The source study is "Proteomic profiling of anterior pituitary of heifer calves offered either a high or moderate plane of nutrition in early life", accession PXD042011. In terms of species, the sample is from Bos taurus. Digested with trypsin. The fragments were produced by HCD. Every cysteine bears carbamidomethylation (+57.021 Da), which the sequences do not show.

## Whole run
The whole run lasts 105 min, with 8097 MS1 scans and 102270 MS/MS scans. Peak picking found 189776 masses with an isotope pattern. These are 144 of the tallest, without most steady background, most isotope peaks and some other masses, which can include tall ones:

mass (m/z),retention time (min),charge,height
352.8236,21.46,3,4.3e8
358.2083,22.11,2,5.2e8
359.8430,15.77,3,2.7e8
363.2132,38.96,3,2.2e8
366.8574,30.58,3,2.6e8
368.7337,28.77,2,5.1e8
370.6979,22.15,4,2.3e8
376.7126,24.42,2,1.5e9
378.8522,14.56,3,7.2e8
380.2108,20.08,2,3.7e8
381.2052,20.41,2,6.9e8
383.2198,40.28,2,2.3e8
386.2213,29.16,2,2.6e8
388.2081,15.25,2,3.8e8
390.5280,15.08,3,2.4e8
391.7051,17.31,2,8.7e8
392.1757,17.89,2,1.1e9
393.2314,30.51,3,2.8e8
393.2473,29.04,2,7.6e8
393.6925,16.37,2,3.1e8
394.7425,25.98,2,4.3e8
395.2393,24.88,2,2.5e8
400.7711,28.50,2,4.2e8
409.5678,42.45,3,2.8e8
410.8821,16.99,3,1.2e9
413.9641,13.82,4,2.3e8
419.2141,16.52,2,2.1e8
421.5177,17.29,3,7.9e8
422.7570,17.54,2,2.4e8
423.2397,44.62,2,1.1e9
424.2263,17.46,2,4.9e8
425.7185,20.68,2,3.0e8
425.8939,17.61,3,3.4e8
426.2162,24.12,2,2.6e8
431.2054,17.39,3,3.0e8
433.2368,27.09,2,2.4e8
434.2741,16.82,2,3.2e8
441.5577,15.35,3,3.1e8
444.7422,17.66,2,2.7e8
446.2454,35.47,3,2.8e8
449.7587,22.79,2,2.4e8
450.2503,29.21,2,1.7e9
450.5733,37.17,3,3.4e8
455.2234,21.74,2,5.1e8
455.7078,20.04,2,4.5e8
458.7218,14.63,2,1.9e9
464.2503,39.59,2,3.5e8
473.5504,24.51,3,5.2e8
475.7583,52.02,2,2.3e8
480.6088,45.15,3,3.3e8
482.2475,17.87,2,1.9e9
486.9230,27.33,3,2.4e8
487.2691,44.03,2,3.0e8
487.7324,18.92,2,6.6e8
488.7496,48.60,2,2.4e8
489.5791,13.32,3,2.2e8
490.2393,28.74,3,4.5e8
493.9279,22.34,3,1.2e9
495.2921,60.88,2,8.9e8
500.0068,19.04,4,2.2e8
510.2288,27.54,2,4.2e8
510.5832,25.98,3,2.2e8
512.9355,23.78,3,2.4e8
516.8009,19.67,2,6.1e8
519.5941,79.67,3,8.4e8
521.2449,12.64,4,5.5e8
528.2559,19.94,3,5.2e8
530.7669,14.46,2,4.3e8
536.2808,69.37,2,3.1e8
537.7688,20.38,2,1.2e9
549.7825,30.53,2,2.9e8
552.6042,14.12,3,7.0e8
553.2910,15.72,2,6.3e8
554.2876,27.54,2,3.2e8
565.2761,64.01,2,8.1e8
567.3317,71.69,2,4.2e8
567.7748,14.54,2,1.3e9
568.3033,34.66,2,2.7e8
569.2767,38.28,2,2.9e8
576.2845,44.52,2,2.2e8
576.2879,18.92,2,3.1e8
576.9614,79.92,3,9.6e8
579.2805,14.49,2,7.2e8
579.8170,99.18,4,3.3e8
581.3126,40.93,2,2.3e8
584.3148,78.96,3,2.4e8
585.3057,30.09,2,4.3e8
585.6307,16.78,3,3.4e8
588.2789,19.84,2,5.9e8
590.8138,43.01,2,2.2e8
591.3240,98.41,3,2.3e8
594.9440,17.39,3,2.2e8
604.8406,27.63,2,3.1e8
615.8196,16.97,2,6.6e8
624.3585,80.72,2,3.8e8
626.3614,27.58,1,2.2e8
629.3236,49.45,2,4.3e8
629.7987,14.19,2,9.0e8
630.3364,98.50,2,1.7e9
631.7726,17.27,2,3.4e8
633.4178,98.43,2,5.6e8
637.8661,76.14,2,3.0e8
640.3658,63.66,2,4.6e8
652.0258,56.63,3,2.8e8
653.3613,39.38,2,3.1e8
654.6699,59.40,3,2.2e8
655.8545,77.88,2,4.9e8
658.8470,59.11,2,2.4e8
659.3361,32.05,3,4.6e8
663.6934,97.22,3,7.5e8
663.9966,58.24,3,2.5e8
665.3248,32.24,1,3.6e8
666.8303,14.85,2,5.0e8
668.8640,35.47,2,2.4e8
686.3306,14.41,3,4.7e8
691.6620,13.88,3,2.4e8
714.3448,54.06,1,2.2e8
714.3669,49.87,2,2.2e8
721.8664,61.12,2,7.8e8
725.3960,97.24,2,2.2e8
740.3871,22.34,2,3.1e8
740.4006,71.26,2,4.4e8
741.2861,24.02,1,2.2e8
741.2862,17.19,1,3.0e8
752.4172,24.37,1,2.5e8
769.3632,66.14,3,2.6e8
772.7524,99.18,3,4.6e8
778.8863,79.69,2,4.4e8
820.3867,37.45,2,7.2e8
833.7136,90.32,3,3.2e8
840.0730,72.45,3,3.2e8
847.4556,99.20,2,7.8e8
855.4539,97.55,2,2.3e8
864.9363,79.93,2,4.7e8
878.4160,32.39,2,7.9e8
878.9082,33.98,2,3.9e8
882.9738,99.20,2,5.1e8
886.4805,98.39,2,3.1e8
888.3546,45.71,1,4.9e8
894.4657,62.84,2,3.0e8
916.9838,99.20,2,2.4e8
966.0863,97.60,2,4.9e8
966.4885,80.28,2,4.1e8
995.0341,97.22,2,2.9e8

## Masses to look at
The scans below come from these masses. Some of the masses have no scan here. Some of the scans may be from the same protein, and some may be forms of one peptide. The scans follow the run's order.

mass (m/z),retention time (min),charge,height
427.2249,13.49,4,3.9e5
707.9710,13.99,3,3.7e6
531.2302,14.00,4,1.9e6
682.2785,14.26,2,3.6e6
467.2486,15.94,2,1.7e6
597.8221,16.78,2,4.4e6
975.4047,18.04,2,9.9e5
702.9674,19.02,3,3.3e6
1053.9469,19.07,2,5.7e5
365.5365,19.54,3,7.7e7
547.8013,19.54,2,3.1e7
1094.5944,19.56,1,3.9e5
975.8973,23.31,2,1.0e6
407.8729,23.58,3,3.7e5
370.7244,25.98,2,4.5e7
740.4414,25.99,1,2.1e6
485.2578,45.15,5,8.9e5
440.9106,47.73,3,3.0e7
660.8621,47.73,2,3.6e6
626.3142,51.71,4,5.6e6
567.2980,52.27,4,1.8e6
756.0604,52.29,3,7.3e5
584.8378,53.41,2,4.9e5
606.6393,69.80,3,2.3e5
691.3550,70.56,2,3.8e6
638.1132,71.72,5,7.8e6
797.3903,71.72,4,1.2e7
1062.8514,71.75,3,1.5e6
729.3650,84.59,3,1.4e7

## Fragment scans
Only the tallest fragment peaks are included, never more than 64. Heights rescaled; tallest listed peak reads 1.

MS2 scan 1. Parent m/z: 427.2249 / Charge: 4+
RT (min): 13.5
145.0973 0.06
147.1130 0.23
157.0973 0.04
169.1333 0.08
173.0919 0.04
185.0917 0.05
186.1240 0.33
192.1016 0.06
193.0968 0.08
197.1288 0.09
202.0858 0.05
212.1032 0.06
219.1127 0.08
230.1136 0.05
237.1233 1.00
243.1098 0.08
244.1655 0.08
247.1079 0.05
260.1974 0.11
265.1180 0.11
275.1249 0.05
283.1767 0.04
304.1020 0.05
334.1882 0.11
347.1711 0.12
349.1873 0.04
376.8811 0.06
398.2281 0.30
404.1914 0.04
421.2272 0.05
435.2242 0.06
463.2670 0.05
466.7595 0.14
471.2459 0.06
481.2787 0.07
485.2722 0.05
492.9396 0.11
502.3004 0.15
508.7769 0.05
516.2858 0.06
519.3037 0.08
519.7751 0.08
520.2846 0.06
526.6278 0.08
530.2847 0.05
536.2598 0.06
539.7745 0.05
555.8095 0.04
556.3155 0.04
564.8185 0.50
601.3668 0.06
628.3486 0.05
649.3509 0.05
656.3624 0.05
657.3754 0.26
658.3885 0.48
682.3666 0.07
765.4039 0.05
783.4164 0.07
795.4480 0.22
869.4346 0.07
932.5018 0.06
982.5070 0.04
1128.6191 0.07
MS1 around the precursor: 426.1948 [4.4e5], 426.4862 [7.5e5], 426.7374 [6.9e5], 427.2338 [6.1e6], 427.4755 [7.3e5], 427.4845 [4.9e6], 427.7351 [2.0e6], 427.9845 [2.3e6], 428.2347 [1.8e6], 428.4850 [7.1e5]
Peptide: GPKPTFGQQHQQQPK (probable)
Protein: YLP motif-containing protein 1 (YLPM1, E1BGC5)
Identified fragments:
- 147.1130: y1
- 244.1655: y2
- 283.1767: b3
- 463.2670: b5-H2O
- 471.2459: b9++
- 481.2787: b5
- 539.7745: b10++
- 628.3486: b6
- 765.4039: y6

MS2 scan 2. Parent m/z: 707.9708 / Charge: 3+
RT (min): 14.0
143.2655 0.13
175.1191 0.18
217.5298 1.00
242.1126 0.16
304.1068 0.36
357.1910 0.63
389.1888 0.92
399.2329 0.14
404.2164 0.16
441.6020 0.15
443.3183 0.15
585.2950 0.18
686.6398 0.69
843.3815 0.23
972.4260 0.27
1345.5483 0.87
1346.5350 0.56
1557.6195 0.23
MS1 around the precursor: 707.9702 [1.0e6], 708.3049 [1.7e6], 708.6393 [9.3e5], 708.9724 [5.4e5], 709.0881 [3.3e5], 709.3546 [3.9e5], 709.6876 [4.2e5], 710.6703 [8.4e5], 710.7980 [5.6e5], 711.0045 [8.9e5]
Peptide: RLEGEEEEEEDPDRSM[+15.9949]R (probable)
Protein: Chromogranin-A (CHGA, P05059)
Identified fragments:
- 175.1191: y1
- 357.1910: y6-CH4SO++
- 389.1888: y6++
- 399.2329: b3
- 585.2950: b5
- 686.6398: precursor-CH4SO+++
- 843.3815: b7
- 972.4260: b8
- 1345.5483: b11
- 1557.6195: b13

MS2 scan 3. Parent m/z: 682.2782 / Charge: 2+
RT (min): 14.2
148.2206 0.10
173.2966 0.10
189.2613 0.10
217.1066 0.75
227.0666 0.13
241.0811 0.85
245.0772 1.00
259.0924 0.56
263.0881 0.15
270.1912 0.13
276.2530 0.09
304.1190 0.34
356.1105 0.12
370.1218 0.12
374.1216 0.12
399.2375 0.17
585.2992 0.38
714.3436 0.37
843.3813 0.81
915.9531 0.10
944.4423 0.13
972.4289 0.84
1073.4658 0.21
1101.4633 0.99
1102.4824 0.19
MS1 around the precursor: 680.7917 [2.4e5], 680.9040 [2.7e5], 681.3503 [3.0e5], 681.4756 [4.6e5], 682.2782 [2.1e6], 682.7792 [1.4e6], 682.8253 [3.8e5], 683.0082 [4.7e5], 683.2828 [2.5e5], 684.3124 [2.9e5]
Compared with scan 2, this peptide measures about 758.35 Da lighter. The peaks in common include that scan's b3, b5, b7 and b8.
Peptide: RLEGEEEEEED (confident)
Protein: Chromogranin-A (CHGA, P05059)
Identified fragments:
- 241.0811: EE-H2O internal
- 245.0772: y2-H2O
- 259.0924: EE internal
- 263.0881: y2
- 270.1912: b2
- 374.1216: y3-H2O
- 399.2375: b3
- 585.2992: b5
- 714.3436: b6
- 843.3813: b7
- 972.4289: b8
- 1101.4633: b9

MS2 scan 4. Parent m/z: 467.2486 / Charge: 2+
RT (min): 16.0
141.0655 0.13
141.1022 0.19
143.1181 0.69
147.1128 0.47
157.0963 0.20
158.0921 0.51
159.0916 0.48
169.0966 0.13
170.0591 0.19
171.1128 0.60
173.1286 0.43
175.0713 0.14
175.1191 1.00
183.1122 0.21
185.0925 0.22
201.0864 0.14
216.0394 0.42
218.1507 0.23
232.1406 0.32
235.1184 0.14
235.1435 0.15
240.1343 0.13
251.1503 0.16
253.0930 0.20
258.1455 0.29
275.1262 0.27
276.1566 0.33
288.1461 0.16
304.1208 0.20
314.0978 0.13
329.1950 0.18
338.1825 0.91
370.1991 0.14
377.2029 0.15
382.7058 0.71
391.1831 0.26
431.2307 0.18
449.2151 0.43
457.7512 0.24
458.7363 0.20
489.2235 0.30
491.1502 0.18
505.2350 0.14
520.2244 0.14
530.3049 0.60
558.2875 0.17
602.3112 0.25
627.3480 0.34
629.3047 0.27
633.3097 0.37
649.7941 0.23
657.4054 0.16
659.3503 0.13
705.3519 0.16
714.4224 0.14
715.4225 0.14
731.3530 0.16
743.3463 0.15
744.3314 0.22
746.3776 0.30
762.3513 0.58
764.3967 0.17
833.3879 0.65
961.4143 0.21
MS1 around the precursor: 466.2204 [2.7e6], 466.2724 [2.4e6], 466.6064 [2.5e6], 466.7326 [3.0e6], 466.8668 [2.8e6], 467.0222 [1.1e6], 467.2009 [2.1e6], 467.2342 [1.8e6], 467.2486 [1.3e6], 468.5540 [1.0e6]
Peptide: RDYIPNR (possible)
Protein: YLP motif-containing protein 1 (YLPM1, E1BGC5), if the peptide is right
Identified fragments:
- 158.0921: y1-NH3
- 175.1191: y1
- 458.7363: precursor-NH3++
Likely interfering peptide: VAELEDEK, 2+, precursor 466.73. Ions: y1 147.1128, b2 171.1128, y2 276.1566, y3 391.1831, y4 520.2244, y5 633.3097, y6 762.3513, y7 833.3879

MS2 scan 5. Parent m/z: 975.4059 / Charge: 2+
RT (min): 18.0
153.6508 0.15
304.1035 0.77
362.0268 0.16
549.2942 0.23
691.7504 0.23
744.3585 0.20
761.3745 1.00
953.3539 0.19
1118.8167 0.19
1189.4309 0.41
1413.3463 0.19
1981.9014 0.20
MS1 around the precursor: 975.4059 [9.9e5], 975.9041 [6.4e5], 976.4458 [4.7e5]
Peptide: LEGEEEEEEDPDRSMR (possible)
Protein: Chromogranin-A (CHGA, P05059), if the peptide is right
Identified fragments:
- 549.2942: y4
- 744.3585: y6-NH3
- 761.3745: y6
- 1189.4309: b10

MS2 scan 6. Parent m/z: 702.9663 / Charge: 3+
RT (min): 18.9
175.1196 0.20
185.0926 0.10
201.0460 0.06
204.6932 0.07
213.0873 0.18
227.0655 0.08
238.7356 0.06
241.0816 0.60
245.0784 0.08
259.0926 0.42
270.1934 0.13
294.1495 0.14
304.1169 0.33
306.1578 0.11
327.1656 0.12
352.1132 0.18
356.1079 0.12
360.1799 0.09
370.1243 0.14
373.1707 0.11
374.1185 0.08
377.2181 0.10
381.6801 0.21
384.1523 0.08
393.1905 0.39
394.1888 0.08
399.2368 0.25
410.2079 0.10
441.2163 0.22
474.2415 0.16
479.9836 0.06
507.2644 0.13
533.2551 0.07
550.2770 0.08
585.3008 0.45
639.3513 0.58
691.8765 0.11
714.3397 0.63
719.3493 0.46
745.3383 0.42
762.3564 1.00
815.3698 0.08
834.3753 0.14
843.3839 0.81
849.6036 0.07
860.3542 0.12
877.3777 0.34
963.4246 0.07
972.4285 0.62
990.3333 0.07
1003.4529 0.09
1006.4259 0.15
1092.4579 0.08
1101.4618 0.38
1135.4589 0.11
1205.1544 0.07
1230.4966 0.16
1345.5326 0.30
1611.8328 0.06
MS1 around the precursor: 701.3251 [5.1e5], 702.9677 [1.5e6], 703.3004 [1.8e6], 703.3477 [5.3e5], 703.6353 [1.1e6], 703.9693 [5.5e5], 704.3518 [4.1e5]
Relative to scan 2, this peptide measures about 15.01 Da lighter. Recurring here: that scan's b3, b5, b7, b8, b11 and y1. Moved by the same mass, divided by the ion's charge: scan 2's y6++ to 381.6801.
Peptide: RLEGEEEEEEDPDR[+0.9840]SMR (probable)
Protein: Chromogranin-A (CHGA, P05059)
Identified fragments:
- 175.1196: y1
- 185.0926: DP-CO internal
- 213.0873: DP internal
- 227.0655: ED-H2O internal
- 241.0816: EE-H2O internal
- 245.0784: ED internal
- 259.0926: EE internal
- 270.1934: b2
- 306.1578: y2
- 356.1079: EED-H2O internal
- 373.1707: y6-NH3++
- 374.1185: EED internal
- 381.6801: y6++
- 393.1905: y3
- 399.2368: b3
- 533.2551: y4-NH3
- 550.2770: y4
- 585.3008: b5
- 714.3397: b6
- 745.3383: y6-NH3
- 762.3564: y6
- 843.3839: b7
- 860.3542: y7-NH3
- 877.3777: y7
- 972.4285: b8
- 1006.4259: y8
- 1101.4618: b9
- 1135.4589: y9
- 1230.4966: b10
- 1345.5326: b11

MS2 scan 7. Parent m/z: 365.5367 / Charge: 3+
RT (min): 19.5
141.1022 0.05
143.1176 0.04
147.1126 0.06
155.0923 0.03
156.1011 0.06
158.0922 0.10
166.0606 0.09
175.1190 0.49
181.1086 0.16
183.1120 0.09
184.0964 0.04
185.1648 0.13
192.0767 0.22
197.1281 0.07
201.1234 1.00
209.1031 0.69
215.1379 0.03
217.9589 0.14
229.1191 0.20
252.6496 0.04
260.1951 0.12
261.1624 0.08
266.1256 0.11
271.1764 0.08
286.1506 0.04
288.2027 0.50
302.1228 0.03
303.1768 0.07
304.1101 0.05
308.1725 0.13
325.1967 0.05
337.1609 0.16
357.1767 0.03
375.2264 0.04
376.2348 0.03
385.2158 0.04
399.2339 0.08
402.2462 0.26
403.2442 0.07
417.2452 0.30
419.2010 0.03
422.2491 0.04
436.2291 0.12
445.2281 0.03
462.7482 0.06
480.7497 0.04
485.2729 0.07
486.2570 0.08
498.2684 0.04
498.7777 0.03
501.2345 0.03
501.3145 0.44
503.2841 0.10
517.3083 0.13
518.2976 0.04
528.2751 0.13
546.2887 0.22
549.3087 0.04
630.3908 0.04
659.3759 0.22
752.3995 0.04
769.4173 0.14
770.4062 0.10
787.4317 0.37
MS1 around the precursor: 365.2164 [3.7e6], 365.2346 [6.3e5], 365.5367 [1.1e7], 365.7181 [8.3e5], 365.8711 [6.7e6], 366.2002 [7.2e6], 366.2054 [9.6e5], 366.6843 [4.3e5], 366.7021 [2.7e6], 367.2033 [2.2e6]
Peptide: VAHQLEELR (confident)
Protein: Chromogranin-A (CHGA, P05059)
Identified fragments:
- 143.1176: a2
- 158.0922: y1-NH3
- 175.1190: y1
- 271.1764: y2-NH3
- 288.2027: y2
- 308.1725: b3
- 337.1609: AHQ internal
- 385.2158: y6-H2O++
- 399.2339: y3-H2O
- 417.2452: y3
- 419.2010: b4-NH3
- 436.2291: b4
- 462.7482: y7++
- 498.2684: y8++
- 528.2751: y4-H2O
- 546.2887: y4
- 549.3087: b5
- 659.3759: y5
- 769.4173: y6-H2O
- 770.4062: y6-NH3
- 787.4317: y6

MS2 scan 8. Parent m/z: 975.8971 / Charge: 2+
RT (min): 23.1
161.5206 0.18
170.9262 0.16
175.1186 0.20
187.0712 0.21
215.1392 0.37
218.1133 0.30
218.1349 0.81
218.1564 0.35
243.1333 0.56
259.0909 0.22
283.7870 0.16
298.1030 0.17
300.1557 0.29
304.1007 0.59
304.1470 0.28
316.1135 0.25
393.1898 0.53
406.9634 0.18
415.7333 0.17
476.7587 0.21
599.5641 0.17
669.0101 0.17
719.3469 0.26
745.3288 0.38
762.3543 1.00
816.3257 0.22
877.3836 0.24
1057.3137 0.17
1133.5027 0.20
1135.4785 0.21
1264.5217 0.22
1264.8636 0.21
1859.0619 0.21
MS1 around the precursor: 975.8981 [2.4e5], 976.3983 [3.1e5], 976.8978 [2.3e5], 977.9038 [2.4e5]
Compared with scan 6, the neutral mass is about 156.10 Da lighter. The peaks in common include that scan's y1, y3, y6, y7 and y9. Shifted by that mass: scan 6's b3 to 243.1333 (b2 here), b8 to 816.3257 (b7 here).
Peptide: LEGEEEEEEDPDR[+0.9840]SMR (probable)
Protein: Chromogranin-A (CHGA, P05059)
Identified fragments:
- 175.1186: y1
- 187.0712: EG internal
- 215.1392: a2
- 243.1333: b2
- 259.0909: EE internal
- 298.1030: EGE-H2O internal
- 300.1557: b3
- 316.1135: EGE internal
- 393.1898: y3
- 745.3288: y6-NH3
- 762.3543: y6
- 816.3257: b7
- 877.3836: y7
- 1135.4785: y9
- 1264.5217: y10

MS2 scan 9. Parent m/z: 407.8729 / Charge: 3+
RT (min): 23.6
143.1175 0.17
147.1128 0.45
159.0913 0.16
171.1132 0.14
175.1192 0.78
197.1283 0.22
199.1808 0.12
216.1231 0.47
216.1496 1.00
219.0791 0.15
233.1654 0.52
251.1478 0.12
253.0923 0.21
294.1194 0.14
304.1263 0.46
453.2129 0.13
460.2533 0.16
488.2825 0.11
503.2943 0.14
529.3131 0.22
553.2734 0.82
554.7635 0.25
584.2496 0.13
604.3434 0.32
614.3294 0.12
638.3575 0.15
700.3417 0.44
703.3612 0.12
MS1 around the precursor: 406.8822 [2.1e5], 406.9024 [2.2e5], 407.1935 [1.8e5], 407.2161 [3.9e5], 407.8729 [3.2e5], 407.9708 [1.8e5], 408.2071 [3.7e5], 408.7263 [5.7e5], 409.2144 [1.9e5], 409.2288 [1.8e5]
Peptide: IGRPVDMYDR (confident)
Protein: YLP motif-containing protein 1 (YLPM1, E1BGC5)
Identified fragments:
- 143.1175: a2
- 171.1132: b2
- 175.1192: y1
- 453.2129: y3
- 554.7635: y9++
- 584.2496: y4
- 638.3575: b6

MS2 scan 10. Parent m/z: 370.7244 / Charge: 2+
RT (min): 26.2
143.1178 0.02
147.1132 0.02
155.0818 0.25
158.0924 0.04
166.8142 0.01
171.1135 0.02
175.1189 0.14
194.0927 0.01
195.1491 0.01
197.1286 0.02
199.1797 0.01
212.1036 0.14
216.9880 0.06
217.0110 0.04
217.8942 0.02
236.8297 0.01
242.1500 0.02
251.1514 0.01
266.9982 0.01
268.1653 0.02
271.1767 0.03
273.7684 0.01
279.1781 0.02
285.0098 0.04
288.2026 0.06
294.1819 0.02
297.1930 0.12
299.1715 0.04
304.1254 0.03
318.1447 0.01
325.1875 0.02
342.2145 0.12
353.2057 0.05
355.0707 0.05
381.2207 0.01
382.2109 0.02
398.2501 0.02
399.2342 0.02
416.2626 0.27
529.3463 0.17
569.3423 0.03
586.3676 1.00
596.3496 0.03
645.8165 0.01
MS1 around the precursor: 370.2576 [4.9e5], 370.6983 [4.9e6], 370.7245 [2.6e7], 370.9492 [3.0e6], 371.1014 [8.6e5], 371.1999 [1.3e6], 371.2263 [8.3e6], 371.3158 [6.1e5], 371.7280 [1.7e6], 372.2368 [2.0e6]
Peptide: GPGLQLR (confident)
Protein: Chromogranin-A (CHGA, P05059)
Identified fragments:
- 143.1178: GL-CO internal
- 155.0818: b2
- 158.0924: y1-NH3
- 171.1135: GL internal
- 175.1189: y1
- 194.0927: b3-H2O
- 212.1036: b3
- 242.1500: LQ internal
- 268.1653: PGL internal
- 271.1767: y2-NH3
- 288.2026: y2
- 297.1930: a4
- 299.1715: GLQ internal
- 325.1875: b4
- 342.2145: y6++
- 398.2501: y3-H2O
- 399.2342: y3-NH3
- 416.2626: y3
- 529.3463: y4
- 569.3423: y5-NH3
- 586.3676: y5

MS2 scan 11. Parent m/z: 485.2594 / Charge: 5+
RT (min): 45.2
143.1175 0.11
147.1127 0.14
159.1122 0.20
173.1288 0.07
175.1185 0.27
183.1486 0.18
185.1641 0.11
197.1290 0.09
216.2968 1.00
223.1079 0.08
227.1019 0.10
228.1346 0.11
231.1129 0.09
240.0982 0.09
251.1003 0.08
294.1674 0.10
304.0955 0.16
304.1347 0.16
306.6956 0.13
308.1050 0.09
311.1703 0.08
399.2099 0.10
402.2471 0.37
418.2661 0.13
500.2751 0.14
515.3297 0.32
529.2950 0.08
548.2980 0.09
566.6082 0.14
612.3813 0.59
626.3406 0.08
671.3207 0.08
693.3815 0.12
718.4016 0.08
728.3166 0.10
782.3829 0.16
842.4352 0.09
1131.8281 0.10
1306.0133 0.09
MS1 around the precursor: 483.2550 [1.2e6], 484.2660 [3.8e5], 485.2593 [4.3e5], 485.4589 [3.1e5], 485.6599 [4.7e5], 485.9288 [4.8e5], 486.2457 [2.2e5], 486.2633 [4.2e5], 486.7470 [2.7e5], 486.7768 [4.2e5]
Peptide: RGWRPNSREDSVEAGLPLQVR (probable)
Protein: Chromogranin-A (CHGA, P05059)
Identified fragments:
- 175.1185: y1
- 306.6956: y5++
- 402.2471: y3
- 515.3297: y4
- 566.6082: b15+++
- 612.3813: y5
- 671.3207: b11++

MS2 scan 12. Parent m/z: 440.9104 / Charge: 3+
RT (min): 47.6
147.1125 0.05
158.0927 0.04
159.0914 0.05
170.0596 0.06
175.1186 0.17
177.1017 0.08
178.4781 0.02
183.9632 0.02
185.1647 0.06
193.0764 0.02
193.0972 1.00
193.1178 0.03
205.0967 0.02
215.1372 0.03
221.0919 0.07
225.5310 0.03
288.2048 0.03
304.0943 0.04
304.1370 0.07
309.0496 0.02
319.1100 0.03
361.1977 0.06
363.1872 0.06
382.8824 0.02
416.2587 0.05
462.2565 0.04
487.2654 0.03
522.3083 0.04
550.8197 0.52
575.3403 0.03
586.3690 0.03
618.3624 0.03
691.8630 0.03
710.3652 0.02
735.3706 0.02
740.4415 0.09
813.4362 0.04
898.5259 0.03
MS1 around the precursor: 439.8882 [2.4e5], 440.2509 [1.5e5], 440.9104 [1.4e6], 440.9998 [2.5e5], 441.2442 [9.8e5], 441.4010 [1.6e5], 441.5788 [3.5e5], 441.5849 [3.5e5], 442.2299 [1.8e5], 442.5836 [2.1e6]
Relative to scan 10, the neutral mass is about 580.28 Da heavier. Shared peaks include scan 10's y1, y2, y3 and y5.
Peptide: GYGFRGPGLQLR (confident)
Protein: Chromogranin-A (CHGA, P05059)
Identified fragments:
- 158.0927: y1-NH3
- 175.1186: y1
- 177.1017: GF-CO internal
- 193.0972: a2
- 205.0967: GF internal
- 221.0919: b2
- 288.2048: y2
- 361.1977: GFR internal
- 416.2587: y3
- 522.3083: y9++
- 550.8197: y10++
- 586.3690: y5
- 740.4415: y7

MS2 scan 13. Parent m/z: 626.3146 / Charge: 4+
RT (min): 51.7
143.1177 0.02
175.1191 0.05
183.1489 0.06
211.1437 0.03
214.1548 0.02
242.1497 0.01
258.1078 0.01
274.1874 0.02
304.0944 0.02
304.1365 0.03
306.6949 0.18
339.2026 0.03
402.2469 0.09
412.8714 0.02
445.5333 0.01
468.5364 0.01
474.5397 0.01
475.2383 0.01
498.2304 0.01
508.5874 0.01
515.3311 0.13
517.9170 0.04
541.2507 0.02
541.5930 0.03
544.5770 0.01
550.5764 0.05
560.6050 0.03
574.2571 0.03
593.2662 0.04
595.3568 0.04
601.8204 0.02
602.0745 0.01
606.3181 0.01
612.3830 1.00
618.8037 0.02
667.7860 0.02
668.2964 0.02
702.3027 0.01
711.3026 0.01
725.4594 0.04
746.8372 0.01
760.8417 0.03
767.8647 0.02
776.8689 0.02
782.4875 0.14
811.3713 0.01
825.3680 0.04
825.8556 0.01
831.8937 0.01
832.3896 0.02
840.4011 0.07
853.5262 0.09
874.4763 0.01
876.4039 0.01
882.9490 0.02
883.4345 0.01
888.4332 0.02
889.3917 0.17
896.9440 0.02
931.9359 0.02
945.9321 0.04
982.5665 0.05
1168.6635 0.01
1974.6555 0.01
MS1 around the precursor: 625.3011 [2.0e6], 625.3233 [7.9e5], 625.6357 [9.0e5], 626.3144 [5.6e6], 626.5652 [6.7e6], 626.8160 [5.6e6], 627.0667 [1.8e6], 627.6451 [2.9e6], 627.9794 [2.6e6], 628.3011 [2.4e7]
Relative to scan 11, the neutral mass is about 79.97 Da heavier. Shared peaks include that scan's y1, y3, y4, y5 and y5++. Moved by the same mass, divided by the ion's charge: scan 11's b11++ to 711.3026, b15+++ to 593.2662.
Peptide: RGWRPNS[+79.9663]REDSVEAGLPLQVR (likely)
Protein: Chromogranin-A (CHGA, P05059), if the peptide is right
Identified fragments:
- 175.1191: y1
- 183.1489: LP-CO internal
- 211.1437: LP internal
- 214.1548: LQ-CO internal
- 242.1497: LQ internal
- 258.1078: EAG internal
- 274.1874: y2
- 306.6949: y5++
- 339.2026: PLQ internal
- 402.2469: y3
- 445.5333: b10+++
- 474.5397: b11+++
- 515.3311: y4
- 550.5764: b13+++
- 574.2571: b14+++
- 593.2662: b15+++
- 595.3568: y5-NH3
- 601.8204: precursor-H3PO4++++
- 602.0745: precursor-H3PO4++++ iso1
- 612.3830: y5
- 618.8037: b10-H3PO4++
- 667.7860: b10++
- 702.3027: b11-H2O++
- 711.3026: b11++
- 725.4594: y6
- 760.8417: b12++
- 782.4875: y7
- 825.3680: b13++
- 840.4011: b15-H3PO4++
- 853.5262: y8
- 889.3917: b15++
- 896.9440: b16-H3PO4++
- 945.9321: b16++
- 982.5665: y9
- 1168.6635: y11

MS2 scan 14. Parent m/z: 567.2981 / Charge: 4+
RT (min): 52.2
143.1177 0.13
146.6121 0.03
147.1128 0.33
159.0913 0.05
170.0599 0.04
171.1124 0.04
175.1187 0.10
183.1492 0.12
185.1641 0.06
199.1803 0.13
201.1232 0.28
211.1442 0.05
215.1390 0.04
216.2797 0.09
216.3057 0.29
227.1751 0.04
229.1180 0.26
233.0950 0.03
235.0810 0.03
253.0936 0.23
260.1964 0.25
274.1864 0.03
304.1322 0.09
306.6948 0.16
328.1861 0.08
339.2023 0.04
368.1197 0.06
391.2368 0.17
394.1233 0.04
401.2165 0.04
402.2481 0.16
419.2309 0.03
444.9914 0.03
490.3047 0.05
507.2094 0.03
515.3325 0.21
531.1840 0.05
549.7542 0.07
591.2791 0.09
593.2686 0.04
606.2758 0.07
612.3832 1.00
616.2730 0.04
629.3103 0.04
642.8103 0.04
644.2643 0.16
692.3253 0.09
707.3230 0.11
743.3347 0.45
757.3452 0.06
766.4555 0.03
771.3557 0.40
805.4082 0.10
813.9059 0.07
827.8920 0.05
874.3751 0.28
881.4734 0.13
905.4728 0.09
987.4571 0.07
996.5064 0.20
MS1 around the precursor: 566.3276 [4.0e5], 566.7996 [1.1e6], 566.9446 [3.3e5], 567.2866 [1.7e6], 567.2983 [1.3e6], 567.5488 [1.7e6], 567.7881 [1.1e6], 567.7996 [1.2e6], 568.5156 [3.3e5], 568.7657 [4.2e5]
Against scan 11, this peptide measures about 156.10 Da lighter. The peaks in common include that scan's y1, y3, y4, y5 and y5++. Moved by the same mass, divided by the ion's charge: that scan's b11++ to 593.2686 (b10++ here).
Peptide: GWRPNSREDSVEAGLPLQVR (confident)
Protein: Chromogranin-A (CHGA, P05059)
Identified fragments:
- 159.0913: immonium W
- 175.1187: y1
- 274.1864: y2
- 306.6948: y5++
- 339.2023: PLQ internal
- 402.2481: y3
- 515.3325: y4
- 549.7542: b9++
- 593.2686: b10++
- 612.3832: y5
- 642.8103: b11++
- 707.3230: b12++
- 771.3557: b14++
- 827.8920: b15++
Likely interfering peptide: HDDYLVMLK, 2+, precursor 567.29. Ions: y1 147.1128, b2 253.0936, y2 260.1964, b3 368.1197, y3 391.2368, y4 490.3047, b4 531.1840, b5 644.2643, b6 743.3347, y6 766.4555, b7 874.3751, y7 881.4734, b8 987.4571, y8 996.5064

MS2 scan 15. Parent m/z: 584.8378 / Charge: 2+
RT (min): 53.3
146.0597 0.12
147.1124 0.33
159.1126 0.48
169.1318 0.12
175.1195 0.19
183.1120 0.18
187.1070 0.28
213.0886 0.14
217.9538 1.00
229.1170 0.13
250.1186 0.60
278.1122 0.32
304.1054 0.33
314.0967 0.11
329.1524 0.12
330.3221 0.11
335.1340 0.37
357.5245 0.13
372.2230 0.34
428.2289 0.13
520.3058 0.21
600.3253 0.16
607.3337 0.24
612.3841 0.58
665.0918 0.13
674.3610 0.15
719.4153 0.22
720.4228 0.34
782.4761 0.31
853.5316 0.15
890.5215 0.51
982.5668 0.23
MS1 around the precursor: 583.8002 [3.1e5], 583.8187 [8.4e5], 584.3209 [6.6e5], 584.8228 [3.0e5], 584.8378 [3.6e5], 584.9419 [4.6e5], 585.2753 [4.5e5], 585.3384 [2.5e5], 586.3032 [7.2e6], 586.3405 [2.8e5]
Peptide: SVEAGLPLQVR (confident)
Protein: Chromogranin-A (CHGA, P05059)
Identified fragments:
- 159.1126: a2
- 175.1195: y1
- 187.1070: b2
- 612.3841: y5
- 782.4761: y7
- 853.5316: y8
- 982.5668: y9

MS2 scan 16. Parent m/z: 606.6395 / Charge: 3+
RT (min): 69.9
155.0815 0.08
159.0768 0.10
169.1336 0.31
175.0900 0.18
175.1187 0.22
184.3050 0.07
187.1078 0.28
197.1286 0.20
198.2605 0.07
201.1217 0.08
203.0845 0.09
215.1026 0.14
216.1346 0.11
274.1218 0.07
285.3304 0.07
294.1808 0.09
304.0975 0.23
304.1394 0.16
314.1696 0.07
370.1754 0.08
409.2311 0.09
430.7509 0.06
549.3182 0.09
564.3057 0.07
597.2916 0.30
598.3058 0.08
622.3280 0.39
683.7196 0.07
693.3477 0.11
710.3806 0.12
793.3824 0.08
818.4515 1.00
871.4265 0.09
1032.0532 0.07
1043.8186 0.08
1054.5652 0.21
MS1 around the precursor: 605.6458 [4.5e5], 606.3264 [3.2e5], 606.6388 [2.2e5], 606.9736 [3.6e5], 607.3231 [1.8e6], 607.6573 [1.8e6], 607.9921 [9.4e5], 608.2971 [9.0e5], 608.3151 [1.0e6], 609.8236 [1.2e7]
Peptide: MAAYSGVTDVIIGMPHR (probable)
Protein: 2-oxoadipate dehydrogenase complex component E1 (DHTKD1, A0A3Q1M6S6)
Identified fragments:
- 175.0900: a2
- 175.1187: y1
- 203.0845: b2
- 274.1218: b3
- 409.2311: y3
- 597.2916: y5
- 693.3477: y6-NH3
- 710.3806: y6

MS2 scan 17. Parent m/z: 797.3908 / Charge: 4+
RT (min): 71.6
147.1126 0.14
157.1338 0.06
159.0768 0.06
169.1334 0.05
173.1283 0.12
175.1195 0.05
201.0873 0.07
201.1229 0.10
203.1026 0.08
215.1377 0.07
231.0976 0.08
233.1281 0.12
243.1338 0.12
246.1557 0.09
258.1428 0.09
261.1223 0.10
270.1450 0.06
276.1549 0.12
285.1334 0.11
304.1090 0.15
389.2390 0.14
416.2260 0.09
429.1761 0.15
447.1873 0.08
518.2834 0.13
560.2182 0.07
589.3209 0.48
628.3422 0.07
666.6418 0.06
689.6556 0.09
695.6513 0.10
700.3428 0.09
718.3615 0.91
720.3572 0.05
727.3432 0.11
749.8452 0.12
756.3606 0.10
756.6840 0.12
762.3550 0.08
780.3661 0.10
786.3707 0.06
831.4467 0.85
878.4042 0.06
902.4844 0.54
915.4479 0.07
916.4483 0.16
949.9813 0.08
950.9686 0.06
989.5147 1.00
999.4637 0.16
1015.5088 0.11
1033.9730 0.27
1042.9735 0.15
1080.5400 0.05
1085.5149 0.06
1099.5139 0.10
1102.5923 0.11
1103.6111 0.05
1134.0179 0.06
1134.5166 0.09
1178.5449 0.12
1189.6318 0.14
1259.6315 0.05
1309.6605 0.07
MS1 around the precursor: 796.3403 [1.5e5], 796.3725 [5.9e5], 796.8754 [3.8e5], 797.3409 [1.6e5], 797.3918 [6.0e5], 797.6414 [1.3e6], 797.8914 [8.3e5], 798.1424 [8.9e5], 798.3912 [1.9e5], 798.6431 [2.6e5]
Peptide: KEEEGSANRRPEDQELESLSAIEAELEK (confident)
Protein: Chromogranin-A (CHGA, P05059)
Identified fragments:
- 147.1126: y1
- 159.0768: SA internal
- 173.1283: SL-CO internal
- 201.0873: EA internal
- 201.1229: SL internal
- 215.1377: EL-CO internal
- 243.1338: EL internal
- 258.1428: b2
- 276.1549: y2
- 389.2390: y3
- 416.2260: y7++
- 518.2834: y4
- 589.3209: y5
- 666.6418: b17+++
- 695.6513: b18+++
- 700.3428: y6-H2O
- 718.3615: y6
- 749.8452: b13++
- 762.3550: b20+++
- 831.4467: y7
- 878.4042: b15++
- 902.4844: y8
- 989.5147: y9
- 999.4637: b17++
- 1015.5088: y18++
- 1033.9730: b18-H2O++
- 1042.9735: b18++
- 1099.5139: b19++
- 1102.5923: y10
- 1134.0179: b20-H2O++
- 1134.5166: b20-NH3++
- 1178.5449: b21++
- 1189.6318: y11

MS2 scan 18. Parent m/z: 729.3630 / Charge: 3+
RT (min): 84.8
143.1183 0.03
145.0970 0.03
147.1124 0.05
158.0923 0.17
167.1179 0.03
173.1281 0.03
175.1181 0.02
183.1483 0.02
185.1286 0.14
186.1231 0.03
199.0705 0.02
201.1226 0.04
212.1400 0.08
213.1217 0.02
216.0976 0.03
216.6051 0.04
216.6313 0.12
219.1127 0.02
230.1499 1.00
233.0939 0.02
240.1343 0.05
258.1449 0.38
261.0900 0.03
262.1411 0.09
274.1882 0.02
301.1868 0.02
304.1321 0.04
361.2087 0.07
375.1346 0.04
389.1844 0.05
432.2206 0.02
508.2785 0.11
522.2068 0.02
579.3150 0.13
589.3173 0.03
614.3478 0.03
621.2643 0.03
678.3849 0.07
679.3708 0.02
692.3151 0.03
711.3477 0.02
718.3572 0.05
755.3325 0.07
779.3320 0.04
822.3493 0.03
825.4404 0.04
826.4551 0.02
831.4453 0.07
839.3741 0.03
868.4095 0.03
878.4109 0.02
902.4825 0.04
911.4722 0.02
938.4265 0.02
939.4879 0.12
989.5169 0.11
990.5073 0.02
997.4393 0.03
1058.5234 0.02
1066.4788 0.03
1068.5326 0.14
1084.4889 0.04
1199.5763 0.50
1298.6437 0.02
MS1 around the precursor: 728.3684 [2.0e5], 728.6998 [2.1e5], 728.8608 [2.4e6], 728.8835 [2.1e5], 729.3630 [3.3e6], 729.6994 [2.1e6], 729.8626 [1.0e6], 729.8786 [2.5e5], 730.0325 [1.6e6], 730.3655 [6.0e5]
Against scan 17, the neutral mass is about 1000.47 Da lighter. The peaks in common include scan 17's y1, y5, y6, y7, y8 and y9.
Peptide: RPEDQELESLSAIEAELEK (confident)
Protein: Chromogranin-A (CHGA, P05059)
Identified fragments:
- 147.1124: y1
- 258.1449: y2-H2O
- 589.3173: y5
- 718.3572: y6
- 755.3325: b6
- 831.4453: y7
- 868.4095: b7
- 902.4825: y8
- 989.5169: y9
- 1066.4788: b9-H2O
- 1084.4889: b9

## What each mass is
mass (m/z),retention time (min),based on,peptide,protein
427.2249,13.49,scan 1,GPKPTFGQQHQQQPK,YLPM1
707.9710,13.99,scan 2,RLEGEEEEEEDPDRSM[+15.9949]R,CHGA
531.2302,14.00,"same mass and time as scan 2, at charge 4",RLEGEEEEEEDPDRSM[+15.9949]R,CHGA
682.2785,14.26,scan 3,RLEGEEEEEED,CHGA
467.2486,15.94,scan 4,RDYIPNR (uncertain),"YLPM1, if the peptide is right"
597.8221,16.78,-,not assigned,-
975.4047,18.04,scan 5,LEGEEEEEEDPDRSMR (uncertain),"CHGA, if the peptide is right"
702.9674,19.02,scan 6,RLEGEEEEEEDPDR[+0.9840]SMR,CHGA
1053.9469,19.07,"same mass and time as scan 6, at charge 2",RLEGEEEEEEDPDR[+0.9840]SMR,CHGA
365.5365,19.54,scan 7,VAHQLEELR,CHGA
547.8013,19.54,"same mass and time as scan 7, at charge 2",VAHQLEELR,CHGA
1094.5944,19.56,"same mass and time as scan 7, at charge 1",VAHQLEELR,CHGA
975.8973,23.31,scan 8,LEGEEEEEEDPDR[+0.9840]SMR,CHGA
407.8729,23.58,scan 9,IGRPVDMYDR,YLPM1
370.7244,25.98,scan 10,GPGLQLR,CHGA
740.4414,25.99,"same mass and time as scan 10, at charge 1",GPGLQLR,CHGA
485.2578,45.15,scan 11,RGWRPNSREDSVEAGLPLQVR,CHGA
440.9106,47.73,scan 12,GYGFRGPGLQLR,CHGA
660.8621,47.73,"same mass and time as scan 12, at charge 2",GYGFRGPGLQLR,CHGA
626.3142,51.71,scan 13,RGWRPNS[+79.9663]REDSVEAGLPLQVR (uncertain),"CHGA, if the peptide is right"
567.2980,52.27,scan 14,GWRPNSREDSVEAGLPLQVR,CHGA
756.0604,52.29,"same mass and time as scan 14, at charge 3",GWRPNSREDSVEAGLPLQVR,CHGA
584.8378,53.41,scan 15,SVEAGLPLQVR,CHGA
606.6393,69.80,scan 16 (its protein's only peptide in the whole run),MAAYSGVTDVIIGMPHR,DHTKD1 (rests on one peptide)
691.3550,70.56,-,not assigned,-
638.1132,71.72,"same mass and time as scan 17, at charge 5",KEEEGSANRRPEDQELESLSAIEAELEK,CHGA
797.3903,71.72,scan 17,KEEEGSANRRPEDQELESLSAIEAELEK,CHGA
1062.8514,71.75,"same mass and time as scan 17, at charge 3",KEEEGSANRRPEDQELESLSAIEAELEK,CHGA
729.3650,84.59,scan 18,RPEDQELESLSAIEAELEK,CHGA

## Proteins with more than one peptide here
- Scans 1 and 9: 2 peptides of YLP motif-containing protein 1 (YLPM1, E1BGC5). These scans cover residues 840-854 and 1292-1301 of its 2145 residues. Scan 4 may belong here too.
- Scans 2, 3, 6, 7, 8, 10, 11, 12, 14, 15, 17 and 18: 11 peptides of Chromogranin-A (CHGA, P05059). These scans cover residues 349-365, 372-404 and 411-447 of its 449 residues. Scans 5 and 13 may belong here too.